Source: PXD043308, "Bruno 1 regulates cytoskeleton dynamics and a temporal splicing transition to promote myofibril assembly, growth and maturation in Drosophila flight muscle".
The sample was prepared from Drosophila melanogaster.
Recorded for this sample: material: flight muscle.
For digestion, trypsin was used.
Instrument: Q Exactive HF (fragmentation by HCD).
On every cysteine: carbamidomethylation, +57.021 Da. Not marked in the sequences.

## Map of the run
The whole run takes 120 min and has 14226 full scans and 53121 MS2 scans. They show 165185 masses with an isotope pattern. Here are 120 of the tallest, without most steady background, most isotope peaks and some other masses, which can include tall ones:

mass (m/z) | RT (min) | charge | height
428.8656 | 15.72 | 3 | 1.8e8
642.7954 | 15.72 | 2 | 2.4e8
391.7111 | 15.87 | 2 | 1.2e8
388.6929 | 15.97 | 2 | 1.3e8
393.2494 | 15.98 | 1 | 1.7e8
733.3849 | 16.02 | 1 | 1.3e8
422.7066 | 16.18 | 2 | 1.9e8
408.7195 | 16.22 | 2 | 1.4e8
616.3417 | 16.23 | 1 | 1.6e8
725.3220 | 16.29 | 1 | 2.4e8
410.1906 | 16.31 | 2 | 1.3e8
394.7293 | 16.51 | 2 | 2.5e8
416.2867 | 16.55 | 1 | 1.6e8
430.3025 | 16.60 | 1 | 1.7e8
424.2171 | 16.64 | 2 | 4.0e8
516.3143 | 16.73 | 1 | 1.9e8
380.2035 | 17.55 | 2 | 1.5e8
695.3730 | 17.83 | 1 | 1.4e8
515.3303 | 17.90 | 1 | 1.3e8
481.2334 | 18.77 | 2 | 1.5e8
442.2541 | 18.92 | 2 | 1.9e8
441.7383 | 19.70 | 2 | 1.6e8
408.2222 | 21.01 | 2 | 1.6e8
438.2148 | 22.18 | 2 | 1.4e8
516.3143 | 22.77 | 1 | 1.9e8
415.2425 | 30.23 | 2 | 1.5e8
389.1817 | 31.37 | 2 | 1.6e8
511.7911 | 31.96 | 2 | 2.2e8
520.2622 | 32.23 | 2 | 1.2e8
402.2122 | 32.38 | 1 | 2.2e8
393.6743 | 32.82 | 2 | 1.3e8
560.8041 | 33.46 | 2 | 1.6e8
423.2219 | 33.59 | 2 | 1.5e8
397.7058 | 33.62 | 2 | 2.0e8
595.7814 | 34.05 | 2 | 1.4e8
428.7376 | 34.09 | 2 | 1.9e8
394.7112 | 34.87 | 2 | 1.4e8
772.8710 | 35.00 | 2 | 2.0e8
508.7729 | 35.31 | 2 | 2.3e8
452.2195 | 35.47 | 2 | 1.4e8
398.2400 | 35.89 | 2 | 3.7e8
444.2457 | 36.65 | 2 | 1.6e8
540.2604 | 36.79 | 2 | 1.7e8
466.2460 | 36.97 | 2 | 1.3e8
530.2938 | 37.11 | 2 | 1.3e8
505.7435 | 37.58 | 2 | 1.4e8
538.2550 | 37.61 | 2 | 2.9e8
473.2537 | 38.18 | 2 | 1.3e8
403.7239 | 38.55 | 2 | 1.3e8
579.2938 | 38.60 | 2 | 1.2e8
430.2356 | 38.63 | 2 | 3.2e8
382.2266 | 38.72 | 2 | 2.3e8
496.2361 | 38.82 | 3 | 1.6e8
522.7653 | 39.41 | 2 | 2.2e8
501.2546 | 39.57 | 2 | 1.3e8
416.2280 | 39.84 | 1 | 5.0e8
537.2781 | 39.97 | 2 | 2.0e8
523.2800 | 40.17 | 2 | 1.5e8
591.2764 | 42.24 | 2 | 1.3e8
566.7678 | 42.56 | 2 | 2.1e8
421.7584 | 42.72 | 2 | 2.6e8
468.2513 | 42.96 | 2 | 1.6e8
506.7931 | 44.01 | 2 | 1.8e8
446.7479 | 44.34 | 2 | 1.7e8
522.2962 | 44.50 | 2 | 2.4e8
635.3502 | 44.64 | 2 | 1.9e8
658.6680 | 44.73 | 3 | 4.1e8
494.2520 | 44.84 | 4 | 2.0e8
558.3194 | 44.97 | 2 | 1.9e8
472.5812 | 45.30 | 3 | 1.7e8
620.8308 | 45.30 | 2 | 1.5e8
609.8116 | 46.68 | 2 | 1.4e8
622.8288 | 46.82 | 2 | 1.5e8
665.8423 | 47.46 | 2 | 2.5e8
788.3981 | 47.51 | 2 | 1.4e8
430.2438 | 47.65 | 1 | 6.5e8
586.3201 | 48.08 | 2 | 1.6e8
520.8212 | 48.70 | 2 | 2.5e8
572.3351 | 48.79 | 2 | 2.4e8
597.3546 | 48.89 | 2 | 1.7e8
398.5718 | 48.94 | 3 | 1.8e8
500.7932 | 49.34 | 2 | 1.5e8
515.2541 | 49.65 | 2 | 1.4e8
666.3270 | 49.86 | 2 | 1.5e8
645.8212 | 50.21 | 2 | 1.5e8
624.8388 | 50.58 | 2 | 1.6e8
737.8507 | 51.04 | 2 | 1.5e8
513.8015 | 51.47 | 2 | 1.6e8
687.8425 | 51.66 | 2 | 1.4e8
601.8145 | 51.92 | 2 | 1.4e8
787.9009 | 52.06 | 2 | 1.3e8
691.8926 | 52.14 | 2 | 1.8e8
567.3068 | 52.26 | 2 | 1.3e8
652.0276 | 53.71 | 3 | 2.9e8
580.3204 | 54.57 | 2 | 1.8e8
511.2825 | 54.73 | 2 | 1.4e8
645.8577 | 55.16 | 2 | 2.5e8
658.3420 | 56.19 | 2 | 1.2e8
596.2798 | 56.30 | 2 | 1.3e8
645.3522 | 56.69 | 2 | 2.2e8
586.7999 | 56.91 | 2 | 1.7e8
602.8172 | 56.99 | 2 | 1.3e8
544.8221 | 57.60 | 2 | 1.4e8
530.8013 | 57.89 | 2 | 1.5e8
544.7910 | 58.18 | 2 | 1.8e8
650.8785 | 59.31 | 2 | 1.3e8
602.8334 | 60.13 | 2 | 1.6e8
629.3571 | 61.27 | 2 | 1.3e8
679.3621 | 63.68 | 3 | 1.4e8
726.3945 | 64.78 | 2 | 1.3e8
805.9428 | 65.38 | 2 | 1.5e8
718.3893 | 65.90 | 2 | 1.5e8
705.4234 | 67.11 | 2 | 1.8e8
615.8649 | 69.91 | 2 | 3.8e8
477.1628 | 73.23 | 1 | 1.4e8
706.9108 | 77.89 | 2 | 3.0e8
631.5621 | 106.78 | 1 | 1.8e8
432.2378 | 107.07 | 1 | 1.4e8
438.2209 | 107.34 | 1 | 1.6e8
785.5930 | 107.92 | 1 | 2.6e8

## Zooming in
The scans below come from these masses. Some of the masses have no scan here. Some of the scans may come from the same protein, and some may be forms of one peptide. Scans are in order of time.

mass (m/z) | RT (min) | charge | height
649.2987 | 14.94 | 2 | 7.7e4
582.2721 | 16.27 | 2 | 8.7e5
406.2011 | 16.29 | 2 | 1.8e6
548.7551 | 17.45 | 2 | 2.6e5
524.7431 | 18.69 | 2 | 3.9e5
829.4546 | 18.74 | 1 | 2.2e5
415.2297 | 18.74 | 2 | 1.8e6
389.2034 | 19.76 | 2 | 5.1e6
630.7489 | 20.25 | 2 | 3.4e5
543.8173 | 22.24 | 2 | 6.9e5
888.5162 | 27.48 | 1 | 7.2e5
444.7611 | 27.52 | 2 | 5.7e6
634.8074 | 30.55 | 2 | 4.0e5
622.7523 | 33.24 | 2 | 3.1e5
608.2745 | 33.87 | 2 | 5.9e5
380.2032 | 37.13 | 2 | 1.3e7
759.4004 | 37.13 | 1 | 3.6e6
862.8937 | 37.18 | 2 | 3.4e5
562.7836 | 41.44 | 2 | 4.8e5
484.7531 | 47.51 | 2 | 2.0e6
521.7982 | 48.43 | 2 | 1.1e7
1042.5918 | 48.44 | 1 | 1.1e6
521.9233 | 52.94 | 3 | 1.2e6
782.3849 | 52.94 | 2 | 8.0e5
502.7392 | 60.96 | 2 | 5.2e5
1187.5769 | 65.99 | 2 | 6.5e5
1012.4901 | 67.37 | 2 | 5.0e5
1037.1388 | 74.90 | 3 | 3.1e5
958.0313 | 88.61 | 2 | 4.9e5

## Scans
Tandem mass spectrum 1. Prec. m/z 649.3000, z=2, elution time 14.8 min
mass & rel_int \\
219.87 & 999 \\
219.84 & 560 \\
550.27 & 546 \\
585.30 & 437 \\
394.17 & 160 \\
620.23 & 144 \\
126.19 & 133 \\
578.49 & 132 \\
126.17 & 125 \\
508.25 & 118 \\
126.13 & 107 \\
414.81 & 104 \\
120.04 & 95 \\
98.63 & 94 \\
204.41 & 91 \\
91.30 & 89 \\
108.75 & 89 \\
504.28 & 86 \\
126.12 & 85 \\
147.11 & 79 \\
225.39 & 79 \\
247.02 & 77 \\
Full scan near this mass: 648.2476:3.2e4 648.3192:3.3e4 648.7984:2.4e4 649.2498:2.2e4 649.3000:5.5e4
Best match: no confident match

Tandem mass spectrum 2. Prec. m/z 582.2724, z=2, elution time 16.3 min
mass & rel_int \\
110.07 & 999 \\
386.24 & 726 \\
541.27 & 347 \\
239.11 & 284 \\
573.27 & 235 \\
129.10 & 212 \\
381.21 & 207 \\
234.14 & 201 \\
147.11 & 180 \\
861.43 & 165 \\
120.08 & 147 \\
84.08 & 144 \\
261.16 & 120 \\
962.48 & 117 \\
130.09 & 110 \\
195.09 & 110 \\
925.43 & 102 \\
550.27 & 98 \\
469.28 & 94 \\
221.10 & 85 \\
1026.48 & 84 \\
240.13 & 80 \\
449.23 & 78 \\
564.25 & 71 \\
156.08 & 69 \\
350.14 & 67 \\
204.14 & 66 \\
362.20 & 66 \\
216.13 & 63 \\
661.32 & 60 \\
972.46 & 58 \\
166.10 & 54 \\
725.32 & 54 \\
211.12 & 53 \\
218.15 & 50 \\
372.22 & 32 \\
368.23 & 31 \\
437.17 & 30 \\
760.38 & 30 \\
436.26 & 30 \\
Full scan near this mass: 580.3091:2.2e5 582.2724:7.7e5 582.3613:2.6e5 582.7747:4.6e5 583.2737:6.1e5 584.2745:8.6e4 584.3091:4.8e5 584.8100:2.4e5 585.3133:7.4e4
Best match: HTTVM(ox)ESTGGK - 99%
Matched peaks: 147.11 y1, 204.14 y2, 261.16 y3, 362.20 y4, 449.23 y5, 725.32 y7, 925.43 y9, 1026.48 y10, 239.11 b2, 129.10 y1-H2O, 130.09 y1-NH3, 661.32 y7-CH4SO, 760.38 y8-CH4SO, 861.43 y9-CH4SO, 962.48 y10-CH4SO, 221.10 b2-H2O, 211.12 a2, 550.27 p-CH4SO²⁺, 573.27 p-H2O²⁺, 84.08 immonium K-NH3, 110.07 immonium H

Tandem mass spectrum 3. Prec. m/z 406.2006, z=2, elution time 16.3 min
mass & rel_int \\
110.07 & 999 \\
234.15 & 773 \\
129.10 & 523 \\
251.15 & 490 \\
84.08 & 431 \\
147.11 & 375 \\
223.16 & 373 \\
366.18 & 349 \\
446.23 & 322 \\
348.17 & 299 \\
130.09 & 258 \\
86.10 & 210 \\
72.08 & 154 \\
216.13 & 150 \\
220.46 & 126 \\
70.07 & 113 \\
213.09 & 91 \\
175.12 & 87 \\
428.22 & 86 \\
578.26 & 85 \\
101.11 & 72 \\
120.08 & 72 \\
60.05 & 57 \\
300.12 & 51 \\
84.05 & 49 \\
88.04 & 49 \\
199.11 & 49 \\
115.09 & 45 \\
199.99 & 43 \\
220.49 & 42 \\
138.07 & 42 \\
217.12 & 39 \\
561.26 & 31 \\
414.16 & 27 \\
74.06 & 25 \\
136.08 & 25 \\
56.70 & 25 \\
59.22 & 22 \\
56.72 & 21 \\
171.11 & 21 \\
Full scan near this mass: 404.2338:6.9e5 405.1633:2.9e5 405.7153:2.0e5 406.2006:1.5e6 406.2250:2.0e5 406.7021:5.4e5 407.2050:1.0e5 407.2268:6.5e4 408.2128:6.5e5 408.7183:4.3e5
Best match: HLDPDSK - 98%
Matched peaks: 147.11 y1, 234.15 y2, 446.23 y4, 561.26 y5, 251.15 b2, 366.18 b3, 578.26 b5, 129.10 y1-H2O, 130.09 y1-NH3, 216.13 y2-H2O, 217.12 y2-NH3, 428.22 y4-H2O, 348.17 b3-H2O, 223.16 a2, 213.09 DP internal, 300.12 PDS internal, 60.05 immonium S, 70.07 immonium P, 84.08 immonium K-NH3, 86.10 immonium L/I, 88.04 immonium D, 101.11 immonium K, 110.07 immonium H

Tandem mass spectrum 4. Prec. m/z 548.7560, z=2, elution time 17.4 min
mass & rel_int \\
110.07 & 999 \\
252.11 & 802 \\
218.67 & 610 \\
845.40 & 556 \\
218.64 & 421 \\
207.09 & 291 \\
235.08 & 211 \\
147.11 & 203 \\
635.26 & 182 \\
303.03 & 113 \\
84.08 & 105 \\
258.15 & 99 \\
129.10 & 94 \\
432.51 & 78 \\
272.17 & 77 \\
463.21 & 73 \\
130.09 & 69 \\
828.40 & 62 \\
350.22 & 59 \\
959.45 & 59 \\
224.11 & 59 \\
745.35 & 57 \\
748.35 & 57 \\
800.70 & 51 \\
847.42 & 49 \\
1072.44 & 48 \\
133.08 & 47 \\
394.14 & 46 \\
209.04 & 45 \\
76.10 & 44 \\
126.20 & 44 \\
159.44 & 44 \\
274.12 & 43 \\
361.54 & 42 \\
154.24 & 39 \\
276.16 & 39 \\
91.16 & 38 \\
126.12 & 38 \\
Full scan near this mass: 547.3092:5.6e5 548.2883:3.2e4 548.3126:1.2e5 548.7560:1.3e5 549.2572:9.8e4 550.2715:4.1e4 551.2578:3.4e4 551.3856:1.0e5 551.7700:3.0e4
Best match: HNPIGDNSDK - 99%
Matched peaks: 147.11 y1, 463.21 y4, 635.26 y6, 845.40 y8, 959.45 y9, 252.11 b2, 748.35 b7, 129.10 y1-H2O, 130.09 y1-NH3, 235.08 b2-NH3, 224.11 a2, 84.08 immonium K-NH3, 110.07 immonium H

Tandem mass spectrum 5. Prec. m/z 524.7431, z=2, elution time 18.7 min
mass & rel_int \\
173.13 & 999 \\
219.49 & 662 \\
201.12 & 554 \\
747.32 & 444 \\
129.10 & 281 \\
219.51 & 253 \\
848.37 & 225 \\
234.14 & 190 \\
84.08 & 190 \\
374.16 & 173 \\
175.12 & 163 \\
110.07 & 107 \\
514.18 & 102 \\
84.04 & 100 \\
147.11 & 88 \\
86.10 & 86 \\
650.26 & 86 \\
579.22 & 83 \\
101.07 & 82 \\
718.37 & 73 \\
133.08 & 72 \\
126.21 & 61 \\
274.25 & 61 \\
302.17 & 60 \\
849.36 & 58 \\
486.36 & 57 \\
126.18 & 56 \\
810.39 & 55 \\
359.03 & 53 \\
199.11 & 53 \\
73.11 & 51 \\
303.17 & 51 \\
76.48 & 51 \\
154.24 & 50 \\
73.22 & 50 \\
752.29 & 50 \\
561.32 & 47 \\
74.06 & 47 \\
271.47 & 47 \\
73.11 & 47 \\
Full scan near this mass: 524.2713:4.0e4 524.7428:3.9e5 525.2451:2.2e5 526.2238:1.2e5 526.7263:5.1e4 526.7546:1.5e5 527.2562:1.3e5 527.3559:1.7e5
Best match: TVTPADDDSK - 99%
Matched peaks: 147.11 y1, 234.14 y2, 579.22 y5, 650.26 y6, 747.32 y7, 374.16 y7²⁺, 848.37 y8, 201.12 b2, 302.17 b3, 129.10 y1-H2O, 74.06 a1, 173.13 a2, 199.11 TP internal, 514.18 PADDD internal, 84.08 immonium K-NH3

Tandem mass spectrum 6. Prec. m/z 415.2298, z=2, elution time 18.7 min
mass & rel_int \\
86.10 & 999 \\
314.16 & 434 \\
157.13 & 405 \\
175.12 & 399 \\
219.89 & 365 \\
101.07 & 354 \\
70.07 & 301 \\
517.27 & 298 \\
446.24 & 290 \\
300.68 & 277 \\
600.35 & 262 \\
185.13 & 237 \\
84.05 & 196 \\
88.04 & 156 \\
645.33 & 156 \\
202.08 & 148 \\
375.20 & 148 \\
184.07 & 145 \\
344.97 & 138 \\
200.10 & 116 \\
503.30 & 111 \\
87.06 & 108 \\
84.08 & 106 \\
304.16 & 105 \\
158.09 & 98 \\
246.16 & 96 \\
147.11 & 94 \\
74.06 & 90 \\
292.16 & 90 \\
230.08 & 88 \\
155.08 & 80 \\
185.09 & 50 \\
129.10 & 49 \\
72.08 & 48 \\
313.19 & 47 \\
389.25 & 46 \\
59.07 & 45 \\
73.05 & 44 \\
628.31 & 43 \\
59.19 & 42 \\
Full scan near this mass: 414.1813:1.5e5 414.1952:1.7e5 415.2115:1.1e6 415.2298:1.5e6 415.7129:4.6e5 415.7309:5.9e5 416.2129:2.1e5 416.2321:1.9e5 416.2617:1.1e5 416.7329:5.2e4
Best match: LAQAAAER - 99%
Matched peaks: 175.12 y1, 304.16 y2, 375.20 y3, 446.24 y4, 517.27 y5, 645.33 y6, 185.13 b2, 313.19 b3, 158.09 y1-NH3, 628.31 y6-NH3, 314.16 y6-H2O²⁺, 157.13 a2, 200.10 AQ internal, 84.05 immonium E-H2O, 86.10 immonium L/I, 101.07 immonium Q

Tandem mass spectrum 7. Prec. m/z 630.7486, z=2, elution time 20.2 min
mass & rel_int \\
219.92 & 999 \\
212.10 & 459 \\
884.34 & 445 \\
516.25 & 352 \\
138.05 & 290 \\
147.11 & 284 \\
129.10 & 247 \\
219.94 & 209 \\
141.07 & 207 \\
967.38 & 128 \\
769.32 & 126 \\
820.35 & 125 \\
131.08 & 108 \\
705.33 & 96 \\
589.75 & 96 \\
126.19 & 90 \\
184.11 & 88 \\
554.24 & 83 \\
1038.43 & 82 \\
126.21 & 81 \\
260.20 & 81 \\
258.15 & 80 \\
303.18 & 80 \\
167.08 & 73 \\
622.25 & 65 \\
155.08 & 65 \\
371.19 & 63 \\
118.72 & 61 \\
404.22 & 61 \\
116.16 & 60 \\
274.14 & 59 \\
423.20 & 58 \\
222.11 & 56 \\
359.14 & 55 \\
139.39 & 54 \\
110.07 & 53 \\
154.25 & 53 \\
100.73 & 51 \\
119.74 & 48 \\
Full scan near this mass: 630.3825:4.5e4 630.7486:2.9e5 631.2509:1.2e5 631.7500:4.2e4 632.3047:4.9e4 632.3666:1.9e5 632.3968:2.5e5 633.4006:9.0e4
Best match: GTAM(ox)DTNM(ox)MEK - 55%; alternatively GTAM(ox)DTNMM(ox)EK - 35%
The site of the modification is ambiguous.
Matched peaks, taking the likeliest candidate: 147.11 y1, 554.24 y4, 769.32 y6, 884.34 y7, 129.10 y1-H2O, 258.15 y2-H2O, 820.35 y7-CH4SO, 967.38 y8-CH4SO, 1038.43 y9-CH4SO, 141.07 b2-H2O, 212.10 b3-H2O, 359.14 b4-H2O, 131.08 a2

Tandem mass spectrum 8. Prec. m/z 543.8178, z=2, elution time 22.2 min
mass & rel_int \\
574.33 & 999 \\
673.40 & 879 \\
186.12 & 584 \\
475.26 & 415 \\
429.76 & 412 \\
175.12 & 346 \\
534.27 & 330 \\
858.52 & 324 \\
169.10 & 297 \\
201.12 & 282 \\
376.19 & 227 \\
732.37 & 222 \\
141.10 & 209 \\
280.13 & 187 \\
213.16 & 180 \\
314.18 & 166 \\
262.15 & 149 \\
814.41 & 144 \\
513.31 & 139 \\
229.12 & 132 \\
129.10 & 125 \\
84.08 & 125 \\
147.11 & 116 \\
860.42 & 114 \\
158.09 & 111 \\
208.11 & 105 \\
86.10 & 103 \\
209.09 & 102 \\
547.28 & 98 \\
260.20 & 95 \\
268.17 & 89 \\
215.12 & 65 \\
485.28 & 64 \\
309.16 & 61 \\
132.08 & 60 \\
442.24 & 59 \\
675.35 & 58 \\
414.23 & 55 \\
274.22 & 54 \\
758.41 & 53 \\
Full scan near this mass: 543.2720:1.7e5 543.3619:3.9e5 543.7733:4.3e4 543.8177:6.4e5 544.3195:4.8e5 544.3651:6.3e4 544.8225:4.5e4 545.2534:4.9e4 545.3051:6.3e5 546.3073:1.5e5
Best match: KLLQEVSNR - 98%
Matched peaks: 175.12 y1, 376.19 y3, 475.26 y4, 732.37 y6, 158.09 y1-NH3, 84.08 immonium K-NH3, 86.10 immonium L/I

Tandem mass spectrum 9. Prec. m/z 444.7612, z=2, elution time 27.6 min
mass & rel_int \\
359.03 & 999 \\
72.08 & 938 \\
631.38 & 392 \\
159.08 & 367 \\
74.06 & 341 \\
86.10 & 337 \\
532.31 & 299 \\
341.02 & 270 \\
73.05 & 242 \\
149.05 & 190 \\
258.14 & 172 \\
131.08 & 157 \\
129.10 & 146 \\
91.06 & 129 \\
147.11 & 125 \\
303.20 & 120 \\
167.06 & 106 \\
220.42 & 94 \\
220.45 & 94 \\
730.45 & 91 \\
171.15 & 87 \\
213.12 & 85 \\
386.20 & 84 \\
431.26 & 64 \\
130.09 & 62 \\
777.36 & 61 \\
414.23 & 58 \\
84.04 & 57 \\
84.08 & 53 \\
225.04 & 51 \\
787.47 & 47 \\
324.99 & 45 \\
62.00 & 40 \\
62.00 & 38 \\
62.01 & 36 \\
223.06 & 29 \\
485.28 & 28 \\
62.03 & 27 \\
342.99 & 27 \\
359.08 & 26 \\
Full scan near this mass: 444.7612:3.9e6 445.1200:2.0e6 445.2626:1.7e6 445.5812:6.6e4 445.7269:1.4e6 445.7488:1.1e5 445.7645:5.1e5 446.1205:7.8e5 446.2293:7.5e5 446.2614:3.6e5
Best match: TGVVTQGVK - 99%
Matched peaks: 147.11 y1, 303.20 y3, 431.26 y4, 532.31 y5, 631.38 y6, 730.45 y7, 787.47 y8, 159.08 b2, 258.14 b3, 129.10 y1-H2O, 130.09 y1-NH3, 414.23 y4-NH3, 74.06 a1, 131.08 a2, 386.20 VTQG internal, 72.08 immonium V, 84.04 immonium Q-NH3, 84.08 immonium K-NH3

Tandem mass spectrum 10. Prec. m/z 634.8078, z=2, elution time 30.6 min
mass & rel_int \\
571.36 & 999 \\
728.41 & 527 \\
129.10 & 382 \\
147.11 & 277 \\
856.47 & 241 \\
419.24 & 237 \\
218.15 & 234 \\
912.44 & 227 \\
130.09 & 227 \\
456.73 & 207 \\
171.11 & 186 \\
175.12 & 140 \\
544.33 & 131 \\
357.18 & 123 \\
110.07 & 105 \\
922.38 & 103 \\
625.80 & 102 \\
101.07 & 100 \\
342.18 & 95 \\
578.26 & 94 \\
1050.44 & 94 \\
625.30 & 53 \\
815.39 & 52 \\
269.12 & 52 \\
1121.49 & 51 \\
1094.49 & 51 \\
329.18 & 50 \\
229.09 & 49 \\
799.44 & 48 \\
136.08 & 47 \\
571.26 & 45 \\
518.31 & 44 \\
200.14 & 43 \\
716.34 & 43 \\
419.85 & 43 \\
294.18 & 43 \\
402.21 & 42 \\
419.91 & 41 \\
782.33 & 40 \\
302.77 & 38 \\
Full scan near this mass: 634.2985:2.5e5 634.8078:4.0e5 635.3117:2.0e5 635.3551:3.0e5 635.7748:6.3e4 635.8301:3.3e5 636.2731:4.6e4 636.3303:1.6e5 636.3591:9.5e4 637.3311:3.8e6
Best match: IGADPVEHDTSK - 90%
Matched peaks: 147.11 y1, 815.39 y7, 912.44 y8, 456.73 y8²⁺, 578.26 y11²⁺, 171.11 b2, 357.18 b4, 129.10 y1-H2O, 130.09 y1-NH3, 329.18 a4, 625.80 p-H2O²⁺, 110.07 immonium H

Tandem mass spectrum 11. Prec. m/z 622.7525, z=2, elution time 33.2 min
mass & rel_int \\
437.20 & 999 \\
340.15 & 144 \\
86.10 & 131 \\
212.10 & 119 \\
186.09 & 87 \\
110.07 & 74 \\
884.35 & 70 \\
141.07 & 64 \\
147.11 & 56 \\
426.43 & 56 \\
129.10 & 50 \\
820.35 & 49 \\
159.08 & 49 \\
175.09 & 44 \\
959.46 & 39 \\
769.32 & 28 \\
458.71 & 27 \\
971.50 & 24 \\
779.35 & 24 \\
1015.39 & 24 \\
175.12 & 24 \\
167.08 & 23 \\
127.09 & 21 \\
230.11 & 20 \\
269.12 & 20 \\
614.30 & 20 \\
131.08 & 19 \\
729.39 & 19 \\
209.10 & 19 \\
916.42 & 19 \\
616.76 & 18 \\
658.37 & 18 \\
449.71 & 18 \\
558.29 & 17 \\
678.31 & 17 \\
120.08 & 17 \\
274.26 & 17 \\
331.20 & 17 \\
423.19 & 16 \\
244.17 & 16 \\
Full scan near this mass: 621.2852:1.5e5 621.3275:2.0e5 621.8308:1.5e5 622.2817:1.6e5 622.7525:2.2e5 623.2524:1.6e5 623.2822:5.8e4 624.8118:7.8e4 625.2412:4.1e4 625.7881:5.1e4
Best match: GTAMDTNM(ox)MEK - 60%; alternatively GTAMDTNMM(ox)EK - 40%
The site of the modification is ambiguous.
Matched peaks, taking the likeliest candidate: 147.11 y1, 769.32 y6, 884.35 y7, 1015.39 y8, 159.08 b2, 230.11 b3, 129.10 y1-H2O, 820.35 y7-CH4SO, 141.07 b2-H2O, 212.10 b3-H2O, 131.08 a2

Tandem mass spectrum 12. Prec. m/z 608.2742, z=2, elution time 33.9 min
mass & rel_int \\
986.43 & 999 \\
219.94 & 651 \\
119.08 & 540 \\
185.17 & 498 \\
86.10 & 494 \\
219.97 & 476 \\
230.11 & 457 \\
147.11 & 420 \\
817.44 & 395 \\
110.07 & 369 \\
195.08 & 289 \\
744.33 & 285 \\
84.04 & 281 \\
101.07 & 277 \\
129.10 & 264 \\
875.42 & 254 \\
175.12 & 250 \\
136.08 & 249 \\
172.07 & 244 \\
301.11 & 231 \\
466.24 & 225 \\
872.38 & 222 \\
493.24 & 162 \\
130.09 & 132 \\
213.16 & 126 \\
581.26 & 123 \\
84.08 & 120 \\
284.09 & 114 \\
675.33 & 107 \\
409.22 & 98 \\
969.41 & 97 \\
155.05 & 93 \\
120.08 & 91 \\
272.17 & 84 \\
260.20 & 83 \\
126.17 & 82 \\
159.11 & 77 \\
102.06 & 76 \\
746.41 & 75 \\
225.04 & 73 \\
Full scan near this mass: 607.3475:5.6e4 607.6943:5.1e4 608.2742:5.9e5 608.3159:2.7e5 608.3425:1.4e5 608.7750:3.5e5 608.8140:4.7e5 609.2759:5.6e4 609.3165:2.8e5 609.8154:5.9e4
Best match: TQNQYDQYR - 99%
Matched peaks: 175.12 y1, 466.24 y3, 581.26 y4, 744.33 y5, 872.38 y6, 986.43 y7, 230.11 b2, 969.41 y7-NH3, 84.04 immonium Q-NH3, 101.07 immonium Q, 136.08 immonium Y

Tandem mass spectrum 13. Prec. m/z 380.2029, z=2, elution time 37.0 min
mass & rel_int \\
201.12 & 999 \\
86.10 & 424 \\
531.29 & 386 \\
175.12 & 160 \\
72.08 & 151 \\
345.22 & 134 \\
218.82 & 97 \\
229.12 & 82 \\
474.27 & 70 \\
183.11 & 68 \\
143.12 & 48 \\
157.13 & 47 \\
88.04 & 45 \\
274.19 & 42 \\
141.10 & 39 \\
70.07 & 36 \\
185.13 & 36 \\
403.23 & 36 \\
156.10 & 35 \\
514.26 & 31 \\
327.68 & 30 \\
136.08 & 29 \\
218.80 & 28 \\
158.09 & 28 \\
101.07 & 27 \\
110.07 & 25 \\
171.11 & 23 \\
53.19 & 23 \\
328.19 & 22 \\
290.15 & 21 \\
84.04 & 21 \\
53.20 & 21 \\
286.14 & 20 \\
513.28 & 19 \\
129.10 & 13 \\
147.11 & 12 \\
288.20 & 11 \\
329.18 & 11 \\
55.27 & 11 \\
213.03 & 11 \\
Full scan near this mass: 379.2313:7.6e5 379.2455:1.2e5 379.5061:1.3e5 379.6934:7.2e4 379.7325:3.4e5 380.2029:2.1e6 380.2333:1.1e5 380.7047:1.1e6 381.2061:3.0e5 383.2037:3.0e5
Best match: DLGEGIR - 85%
Matched peaks: 175.12 y1, 288.20 y2, 345.22 y3, 474.27 y4, 531.29 y5, 229.12 b2, 286.14 b3, 158.09 y1-NH3, 328.19 y3-NH3, 513.28 y5-H2O, 514.26 y5-NH3, 88.04 a1, 201.12 a2, 143.12 LG-CO internal, 171.11 LG internal, 84.04 immonium E-H2O, 86.10 immonium L/I

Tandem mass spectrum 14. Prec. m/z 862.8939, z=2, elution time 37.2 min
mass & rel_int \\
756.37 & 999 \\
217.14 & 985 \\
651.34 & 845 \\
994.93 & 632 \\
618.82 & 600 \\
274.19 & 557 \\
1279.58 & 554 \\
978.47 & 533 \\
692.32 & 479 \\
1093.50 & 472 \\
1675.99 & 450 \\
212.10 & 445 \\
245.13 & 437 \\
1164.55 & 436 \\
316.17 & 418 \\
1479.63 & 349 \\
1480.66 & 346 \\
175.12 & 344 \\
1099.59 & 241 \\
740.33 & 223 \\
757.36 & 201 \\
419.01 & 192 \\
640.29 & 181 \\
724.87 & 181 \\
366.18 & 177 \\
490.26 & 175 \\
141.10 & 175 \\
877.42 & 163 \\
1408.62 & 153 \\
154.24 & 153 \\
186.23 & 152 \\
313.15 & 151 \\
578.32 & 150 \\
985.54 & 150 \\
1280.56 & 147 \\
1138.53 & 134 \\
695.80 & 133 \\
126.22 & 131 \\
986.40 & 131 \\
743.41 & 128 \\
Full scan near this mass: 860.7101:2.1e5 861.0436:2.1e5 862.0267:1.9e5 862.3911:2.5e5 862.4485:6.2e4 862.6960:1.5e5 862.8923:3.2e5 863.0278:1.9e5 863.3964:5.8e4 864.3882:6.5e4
Best match: unknown

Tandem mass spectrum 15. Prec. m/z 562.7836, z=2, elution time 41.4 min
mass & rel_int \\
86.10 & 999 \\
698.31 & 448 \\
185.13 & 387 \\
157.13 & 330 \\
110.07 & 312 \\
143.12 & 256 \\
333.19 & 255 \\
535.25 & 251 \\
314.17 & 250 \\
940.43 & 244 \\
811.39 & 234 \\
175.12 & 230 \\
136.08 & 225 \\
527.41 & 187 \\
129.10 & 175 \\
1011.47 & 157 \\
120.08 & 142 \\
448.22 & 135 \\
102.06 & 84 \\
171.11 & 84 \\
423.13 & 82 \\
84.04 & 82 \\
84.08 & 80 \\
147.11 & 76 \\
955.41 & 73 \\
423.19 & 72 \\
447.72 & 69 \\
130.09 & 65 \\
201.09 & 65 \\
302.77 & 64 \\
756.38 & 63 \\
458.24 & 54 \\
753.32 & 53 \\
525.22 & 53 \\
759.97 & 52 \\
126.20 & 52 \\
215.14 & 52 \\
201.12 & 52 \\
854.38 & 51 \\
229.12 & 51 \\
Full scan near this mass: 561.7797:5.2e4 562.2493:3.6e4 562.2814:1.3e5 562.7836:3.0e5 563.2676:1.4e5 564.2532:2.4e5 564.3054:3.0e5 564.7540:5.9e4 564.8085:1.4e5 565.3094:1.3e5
Best match: IAELYSDGTR - 99%
Matched peaks: 175.12 y1, 333.19 y3, 448.22 y4, 535.25 y5, 698.31 y6, 811.39 y7, 940.43 y8, 1011.47 y9, 185.13 b2, 314.17 b3, 157.13 a2, 201.09 AE internal, 84.04 immonium E-H2O, 86.10 immonium L/I, 102.06 immonium E, 136.08 immonium Y

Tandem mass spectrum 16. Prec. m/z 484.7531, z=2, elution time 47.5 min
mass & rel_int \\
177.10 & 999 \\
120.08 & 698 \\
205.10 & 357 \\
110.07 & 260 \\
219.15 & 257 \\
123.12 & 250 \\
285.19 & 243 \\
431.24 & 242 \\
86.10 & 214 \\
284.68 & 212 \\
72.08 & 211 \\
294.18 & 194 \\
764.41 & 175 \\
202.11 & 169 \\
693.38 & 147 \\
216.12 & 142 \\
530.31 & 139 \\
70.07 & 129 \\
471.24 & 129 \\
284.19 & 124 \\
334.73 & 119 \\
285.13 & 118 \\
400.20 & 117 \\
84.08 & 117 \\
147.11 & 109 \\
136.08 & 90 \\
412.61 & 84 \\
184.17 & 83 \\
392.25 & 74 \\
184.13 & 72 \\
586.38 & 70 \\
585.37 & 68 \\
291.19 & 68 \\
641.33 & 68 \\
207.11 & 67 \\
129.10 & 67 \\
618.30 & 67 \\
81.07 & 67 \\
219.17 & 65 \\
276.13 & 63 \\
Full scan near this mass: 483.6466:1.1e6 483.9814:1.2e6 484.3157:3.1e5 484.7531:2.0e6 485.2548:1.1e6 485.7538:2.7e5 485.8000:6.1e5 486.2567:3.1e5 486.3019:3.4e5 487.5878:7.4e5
Best match: GFAYVHFK - 99%
Matched peaks: 147.11 y1, 294.18 y2, 431.24 y3, 530.31 y4, 693.38 y5, 764.41 y6, 205.10 b2, 276.13 b3, 129.10 y1-H2O, 177.10 a2, 285.13 HF internal, 400.20 YVH internal, 471.24 AYVH internal, 72.08 immonium V, 84.08 immonium K-NH3, 110.07 immonium H, 120.08 immonium F, 136.08 immonium Y

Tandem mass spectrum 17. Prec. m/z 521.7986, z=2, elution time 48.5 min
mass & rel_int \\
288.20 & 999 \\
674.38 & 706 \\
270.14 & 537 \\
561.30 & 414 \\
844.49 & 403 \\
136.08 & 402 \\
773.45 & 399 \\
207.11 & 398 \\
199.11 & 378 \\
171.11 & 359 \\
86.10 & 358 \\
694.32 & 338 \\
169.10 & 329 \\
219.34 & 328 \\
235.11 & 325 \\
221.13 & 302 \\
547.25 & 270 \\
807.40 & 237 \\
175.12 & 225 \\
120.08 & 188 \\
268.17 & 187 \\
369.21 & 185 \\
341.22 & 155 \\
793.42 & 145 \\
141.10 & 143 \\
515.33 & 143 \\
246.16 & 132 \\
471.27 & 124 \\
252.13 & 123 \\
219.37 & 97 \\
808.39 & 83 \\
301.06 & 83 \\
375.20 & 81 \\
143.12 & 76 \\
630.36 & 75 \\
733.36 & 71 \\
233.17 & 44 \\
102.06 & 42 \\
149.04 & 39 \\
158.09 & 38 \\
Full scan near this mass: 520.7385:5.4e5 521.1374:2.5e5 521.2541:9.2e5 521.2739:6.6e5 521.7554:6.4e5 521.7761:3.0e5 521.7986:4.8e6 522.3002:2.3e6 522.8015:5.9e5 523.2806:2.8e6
Best match: TPAVLSADLR - 99%
Matched peaks: 175.12 y1, 288.20 y2, 561.30 y5, 674.38 y6, 773.45 y7, 844.49 y8, 471.27 y9²⁺, 199.11 b2, 270.14 b3, 369.21 b4, 158.09 y1-NH3, 252.13 b3-H2O, 171.11 a2, 341.22 a4, 141.10 PA-CO internal, 169.10 PA internal, 268.17 PAV internal, 86.10 immonium L/I

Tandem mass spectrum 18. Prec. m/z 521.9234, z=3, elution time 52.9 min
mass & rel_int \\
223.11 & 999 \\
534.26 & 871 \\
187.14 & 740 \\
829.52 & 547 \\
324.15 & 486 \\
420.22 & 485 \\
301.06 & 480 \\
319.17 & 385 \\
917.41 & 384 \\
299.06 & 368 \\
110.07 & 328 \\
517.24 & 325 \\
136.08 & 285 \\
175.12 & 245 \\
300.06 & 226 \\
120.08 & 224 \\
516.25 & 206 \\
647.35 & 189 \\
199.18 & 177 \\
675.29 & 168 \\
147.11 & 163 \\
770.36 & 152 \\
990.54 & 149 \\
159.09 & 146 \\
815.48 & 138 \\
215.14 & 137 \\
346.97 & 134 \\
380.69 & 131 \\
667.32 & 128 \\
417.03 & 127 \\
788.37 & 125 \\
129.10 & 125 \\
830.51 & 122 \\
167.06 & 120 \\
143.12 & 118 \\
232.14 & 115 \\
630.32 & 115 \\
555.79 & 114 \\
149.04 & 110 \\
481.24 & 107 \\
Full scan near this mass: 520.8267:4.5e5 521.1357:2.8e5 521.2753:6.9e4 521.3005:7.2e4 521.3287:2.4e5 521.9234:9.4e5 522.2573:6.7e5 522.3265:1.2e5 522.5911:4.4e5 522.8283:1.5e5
Best match: SYWHTLEINTSGR - 99%
Matched peaks: 175.12 y1, 232.14 y2, 319.17 y3, 420.22 y4, 534.26 y5, 647.35 y6, 990.54 y9, 675.29 b5, 788.37 b6, 917.41 b7, 517.24 y5-NH3, 630.32 y6-NH3, 555.79 y10-NH3²⁺, 770.36 b6-H2O, 223.11 a2, 516.25 p-NH3³⁺, 187.14 TL-CO internal, 215.14 TL internal, 324.15 WH internal, 481.24 HTLE internal, 110.07 immonium H, 136.08 immonium Y, 159.09 immonium W

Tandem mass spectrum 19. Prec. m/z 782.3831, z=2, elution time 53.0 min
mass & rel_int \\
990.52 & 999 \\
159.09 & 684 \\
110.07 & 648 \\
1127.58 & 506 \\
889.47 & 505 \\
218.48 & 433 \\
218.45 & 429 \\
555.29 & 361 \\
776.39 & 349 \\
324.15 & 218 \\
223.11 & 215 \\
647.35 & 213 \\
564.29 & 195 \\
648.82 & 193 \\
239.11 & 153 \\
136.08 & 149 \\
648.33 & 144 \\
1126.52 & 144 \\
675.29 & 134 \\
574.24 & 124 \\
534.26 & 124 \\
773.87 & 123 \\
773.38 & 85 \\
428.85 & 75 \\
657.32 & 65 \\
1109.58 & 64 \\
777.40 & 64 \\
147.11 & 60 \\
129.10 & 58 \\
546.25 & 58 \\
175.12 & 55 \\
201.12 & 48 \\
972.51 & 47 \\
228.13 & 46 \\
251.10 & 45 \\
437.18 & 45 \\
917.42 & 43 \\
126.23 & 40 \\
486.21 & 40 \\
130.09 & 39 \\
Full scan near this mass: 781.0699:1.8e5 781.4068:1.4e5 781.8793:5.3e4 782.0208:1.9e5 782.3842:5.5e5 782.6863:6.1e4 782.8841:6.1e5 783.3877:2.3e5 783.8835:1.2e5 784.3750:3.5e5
Same neutral mass as scan 18, in a different charge state and at about the same time. The peaks in common include scan 18's b5, b7, y1, y5, y6 and y9.
Best match: SYWHTLEINTSGR - 99%
Matched peaks: 175.12 y1, 534.26 y5, 647.35 y6, 776.39 y7, 889.47 y8, 990.52 y9, 1127.58 y10, 564.29 y10²⁺, 657.32 y11²⁺, 251.10 b2, 437.18 b3, 574.24 b4, 675.29 b5, 917.42 b7, 972.51 y9-H2O, 1109.58 y10-H2O, 555.29 y10-H2O²⁺, 648.33 y11-H2O²⁺, 648.82 y11-NH3²⁺, 1126.52 b9-H2O, 223.11 a2, 546.25 a4, 773.38 p-H2O²⁺, 773.87 p-NH3²⁺, 228.13 IN internal, 239.11 HT internal, 324.15 WH internal, 110.07 immonium H, 136.08 immonium Y, 159.09 immonium W

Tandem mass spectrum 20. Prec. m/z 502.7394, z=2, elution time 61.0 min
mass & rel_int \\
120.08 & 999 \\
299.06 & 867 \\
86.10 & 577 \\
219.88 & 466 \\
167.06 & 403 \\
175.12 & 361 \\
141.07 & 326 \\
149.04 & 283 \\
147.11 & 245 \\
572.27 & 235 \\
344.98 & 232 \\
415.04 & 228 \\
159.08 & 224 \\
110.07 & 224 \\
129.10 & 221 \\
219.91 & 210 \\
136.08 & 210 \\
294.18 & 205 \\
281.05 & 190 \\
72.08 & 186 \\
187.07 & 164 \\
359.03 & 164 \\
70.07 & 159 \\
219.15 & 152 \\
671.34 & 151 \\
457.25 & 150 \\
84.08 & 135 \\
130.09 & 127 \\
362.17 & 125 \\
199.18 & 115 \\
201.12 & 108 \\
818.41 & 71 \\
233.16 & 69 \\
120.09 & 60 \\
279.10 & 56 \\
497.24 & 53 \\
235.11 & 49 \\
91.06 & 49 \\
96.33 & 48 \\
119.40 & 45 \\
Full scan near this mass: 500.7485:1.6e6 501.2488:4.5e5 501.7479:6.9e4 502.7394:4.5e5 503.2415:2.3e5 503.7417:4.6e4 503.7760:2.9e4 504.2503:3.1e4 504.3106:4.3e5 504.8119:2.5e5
Best match: ADFVDYFK - 99%
Matched peaks: 147.11 y1, 294.18 y2, 457.25 y3, 572.27 y4, 671.34 y5, 818.41 y6, 187.07 b2, 129.10 y1-H2O, 130.09 y1-NH3, 159.08 a2, 362.17 DFV internal, 72.08 immonium V, 84.08 immonium K-NH3, 120.08 immonium F, 136.08 immonium Y

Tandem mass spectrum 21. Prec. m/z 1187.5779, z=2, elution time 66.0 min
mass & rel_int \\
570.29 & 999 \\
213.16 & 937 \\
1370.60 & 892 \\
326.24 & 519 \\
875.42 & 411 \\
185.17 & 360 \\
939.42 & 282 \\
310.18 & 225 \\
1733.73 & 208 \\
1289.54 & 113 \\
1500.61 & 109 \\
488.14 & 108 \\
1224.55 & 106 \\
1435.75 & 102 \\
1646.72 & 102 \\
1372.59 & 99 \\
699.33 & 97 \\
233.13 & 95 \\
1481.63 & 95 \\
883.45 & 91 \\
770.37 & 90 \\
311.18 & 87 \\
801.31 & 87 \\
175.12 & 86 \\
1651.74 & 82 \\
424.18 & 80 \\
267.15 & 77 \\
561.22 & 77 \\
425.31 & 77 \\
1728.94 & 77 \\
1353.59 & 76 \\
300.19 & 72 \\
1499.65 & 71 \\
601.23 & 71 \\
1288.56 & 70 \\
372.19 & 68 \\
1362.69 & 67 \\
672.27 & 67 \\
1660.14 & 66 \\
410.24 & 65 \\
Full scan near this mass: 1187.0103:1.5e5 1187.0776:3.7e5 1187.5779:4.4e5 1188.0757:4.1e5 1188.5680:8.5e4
Best match: IVIVSQSFEPDCDLAEPYYK isolated at M+1 - 99%
Matched peaks: 310.18 y2, 570.29 y4, 699.33 y5, 770.37 y6, 883.45 y7, 1370.60 y11, 1499.65 y12, 1646.72 y13, 1733.73 y14, 213.16 b2, 326.24 b3, 425.31 b4, 1353.59 y11-NH3, 1481.63 y12-H2O, 185.17 a2, 300.19 IVS internal, 488.14 PDCD internal, 601.23 PDCDL internal

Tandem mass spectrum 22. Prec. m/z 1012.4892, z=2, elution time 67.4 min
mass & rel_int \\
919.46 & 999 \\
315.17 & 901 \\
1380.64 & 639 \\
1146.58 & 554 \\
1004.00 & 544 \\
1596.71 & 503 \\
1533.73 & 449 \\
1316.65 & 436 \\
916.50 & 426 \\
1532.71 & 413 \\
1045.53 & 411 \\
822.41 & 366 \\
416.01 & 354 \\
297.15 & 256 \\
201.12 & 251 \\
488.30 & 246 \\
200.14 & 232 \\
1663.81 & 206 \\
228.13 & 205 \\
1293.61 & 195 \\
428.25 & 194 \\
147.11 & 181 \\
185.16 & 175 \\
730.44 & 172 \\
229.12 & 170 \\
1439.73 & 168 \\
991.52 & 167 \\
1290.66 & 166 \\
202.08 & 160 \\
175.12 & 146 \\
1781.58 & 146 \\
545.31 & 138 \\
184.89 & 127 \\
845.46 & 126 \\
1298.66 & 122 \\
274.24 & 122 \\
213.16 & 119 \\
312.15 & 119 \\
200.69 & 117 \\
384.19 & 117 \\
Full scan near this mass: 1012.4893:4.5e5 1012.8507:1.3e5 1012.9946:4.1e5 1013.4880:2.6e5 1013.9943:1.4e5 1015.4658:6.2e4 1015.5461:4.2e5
Best match: ISNLSESM(ox)TEADLEELVK - 99%
Matched peaks: 147.11 y1, 488.30 y4, 730.44 y6, 845.46 y7, 916.50 y8, 1045.53 y9, 1146.58 y10, 1293.61 y11, 1380.64 y12, 1596.71 y14, 201.12 b2, 315.17 b3, 428.25 b4, 1316.65 y12-CH4SO, 297.15 b3-H2O, 185.16 LV-CO internal, 200.14 NL-CO internal, 202.08 SN internal, 213.16 LV internal, 228.13 NL internal, 229.12 DL internal

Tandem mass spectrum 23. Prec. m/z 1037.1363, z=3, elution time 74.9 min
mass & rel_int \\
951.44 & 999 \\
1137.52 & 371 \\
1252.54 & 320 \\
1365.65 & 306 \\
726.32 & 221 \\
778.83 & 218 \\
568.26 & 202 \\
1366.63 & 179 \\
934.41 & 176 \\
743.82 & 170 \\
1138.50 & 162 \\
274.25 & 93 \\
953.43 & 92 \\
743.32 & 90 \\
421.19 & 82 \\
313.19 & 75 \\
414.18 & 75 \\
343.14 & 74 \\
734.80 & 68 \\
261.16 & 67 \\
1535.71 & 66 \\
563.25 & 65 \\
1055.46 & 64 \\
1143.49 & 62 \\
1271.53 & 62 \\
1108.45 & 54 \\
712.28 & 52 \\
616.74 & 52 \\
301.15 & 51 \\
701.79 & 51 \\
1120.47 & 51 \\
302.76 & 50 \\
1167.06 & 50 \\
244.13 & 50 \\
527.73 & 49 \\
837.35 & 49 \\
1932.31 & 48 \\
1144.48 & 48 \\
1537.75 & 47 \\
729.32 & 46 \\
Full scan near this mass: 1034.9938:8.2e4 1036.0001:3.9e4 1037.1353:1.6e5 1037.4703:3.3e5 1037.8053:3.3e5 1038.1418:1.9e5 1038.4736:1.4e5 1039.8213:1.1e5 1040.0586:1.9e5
Best match: QAIDDDANQTAQMTAAVLDWPQGTFCNK - 90%
Matched peaks: 261.16 y2, 421.19 y3, 568.26 y4, 726.32 y6, 951.44 y8, 1137.52 y9, 1252.54 y10, 1365.65 y11, 1535.71 y13, 313.19 b3, 729.32 b7, 1143.49 b11, 1271.53 b12, 244.13 y2-NH3, 837.35 y7-NH3, 934.41 y8-NH3, 1120.47 y9-NH3, 712.28 b7-NH3, 301.15 QTA internal

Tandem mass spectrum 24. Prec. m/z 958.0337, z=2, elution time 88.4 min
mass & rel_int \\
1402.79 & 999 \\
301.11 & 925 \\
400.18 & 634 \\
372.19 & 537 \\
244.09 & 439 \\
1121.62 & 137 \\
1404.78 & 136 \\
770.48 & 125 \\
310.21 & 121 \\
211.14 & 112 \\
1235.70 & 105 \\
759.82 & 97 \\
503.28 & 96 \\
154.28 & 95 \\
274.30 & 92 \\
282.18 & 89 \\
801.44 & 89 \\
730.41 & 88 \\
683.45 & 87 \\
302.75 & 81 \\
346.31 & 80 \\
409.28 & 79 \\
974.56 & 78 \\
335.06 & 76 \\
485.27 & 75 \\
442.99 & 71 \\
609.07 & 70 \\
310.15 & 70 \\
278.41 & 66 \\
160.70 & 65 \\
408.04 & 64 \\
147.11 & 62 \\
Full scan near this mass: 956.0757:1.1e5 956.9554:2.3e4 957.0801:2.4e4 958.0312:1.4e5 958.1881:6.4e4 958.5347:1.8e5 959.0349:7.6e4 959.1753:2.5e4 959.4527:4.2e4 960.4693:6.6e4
Best match: DQGVIPALFSTLAVQLDK - 90%
Matched peaks: 147.11 y1, 503.28 y4, 974.56 y9, 1121.62 y10, 1402.79 y13, 244.09 b2, 301.11 b3, 400.18 b4, 485.27 y4-H2O, 372.19 a4, 211.14 IP internal, 282.18 IPA internal, 310.21 VIP internal

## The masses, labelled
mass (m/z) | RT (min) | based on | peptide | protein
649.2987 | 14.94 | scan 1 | unassigned | -
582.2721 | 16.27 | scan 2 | HTTVM(ox)ESTGGK | Tsf2
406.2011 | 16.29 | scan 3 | HLDPDSK | LD27406p (Q7K0W1)
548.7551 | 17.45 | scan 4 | HNPIGDNSDK | Tsf2
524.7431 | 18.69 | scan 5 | TVTPADDDSK | Ppn
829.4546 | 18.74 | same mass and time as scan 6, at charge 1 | LAQAAAER | LD27406p (Q7K0W1)
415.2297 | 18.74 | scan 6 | LAQAAAER | LD27406p (Q7K0W1)
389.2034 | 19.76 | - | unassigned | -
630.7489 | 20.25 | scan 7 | GTAM(ox)DTNM(ox)MEK (site uncertain) | eIF3g1
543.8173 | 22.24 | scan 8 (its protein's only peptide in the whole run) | KLLQEVSNR | AT20528p (A9UN17) (rests on one peptide)
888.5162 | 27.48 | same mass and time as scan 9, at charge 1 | TGVVTQGVK | Etfb
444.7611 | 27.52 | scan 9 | TGVVTQGVK | Etfb
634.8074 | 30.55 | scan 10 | IGADPVEHDTSK | Ppn
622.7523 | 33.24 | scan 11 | GTAMDTNM(ox)MEK (site uncertain) | eIF3g1
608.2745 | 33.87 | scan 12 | TQNQYDQYR | Tsf2
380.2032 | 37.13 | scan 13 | DLGEGIR | ND-B22
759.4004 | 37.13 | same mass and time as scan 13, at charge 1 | DLGEGIR | ND-B22
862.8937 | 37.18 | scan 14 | unassigned | -
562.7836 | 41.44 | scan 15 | IAELYSDGTR | Tsf2
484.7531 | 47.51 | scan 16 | GFAYVHFK | eIF3g1 (or a close relative)
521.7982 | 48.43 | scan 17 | TPAVLSADLR | Etfb
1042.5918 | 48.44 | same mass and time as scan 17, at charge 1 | TPAVLSADLR | Etfb
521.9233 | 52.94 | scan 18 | SYWHTLEINTSGR | mRpL18
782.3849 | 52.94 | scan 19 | SYWHTLEINTSGR | mRpL18
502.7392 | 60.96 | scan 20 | ADFVDYFK | Ide
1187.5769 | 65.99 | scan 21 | IVIVSQSFEPDCDLAEPYYK isolated at M+1 | Ide
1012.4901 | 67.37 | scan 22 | ISNLSESM(ox)TEADLEELVK | eIF3g1
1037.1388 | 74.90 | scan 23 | QAIDDDANQTAQMTAAVLDWPQGTFCNK | Etfb
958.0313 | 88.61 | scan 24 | DQGVIPALFSTLAVQLDK | LD27406p (Q7K0W1)

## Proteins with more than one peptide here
- Scans 2, 4, 12 and 15: 4 peptides of Transferrin 2 (Tsf2, Q9VTZ5). These scans cover residues 199-208, 318-327, 361-369 and 659-669 of its 819 residues.
- Scans 3, 6 and 24: 3 peptides of LD27406p (Dmel\CG8531, Q7K0W1). These scans cover residues 47-53, 111-118 and 238-255 of its 545 residues.
- Scans 5 and 10: 2 peptides of Papilin (Ppn, Q868Z9). These scans cover residues 610-619 and 2059-2070 of its 2898 residues.
- Scans 7, 11, 16 and 22: 3 peptides of Eukaryotic translation initiation factor 3 subunit G-1 (eIF3g1, Q9W4X7). These scans cover residues 138-148, 192-209 and 230-237 of its 269 residues. 1 of the peptides could also come from a close relative.
- Scans 9, 17 and 23: 3 peptides of Electron transfer flavoprotein subunit beta (Etfb, Q8MR58). These scans cover residues 26-34, 124-151 and 176-185 of its 254 residues.
- Scans 20 and 21: 2 peptides of Insulin-degrading enzyme (Ide, P22817). These scans cover residues 451-470 and 908-915 of its 990 residues.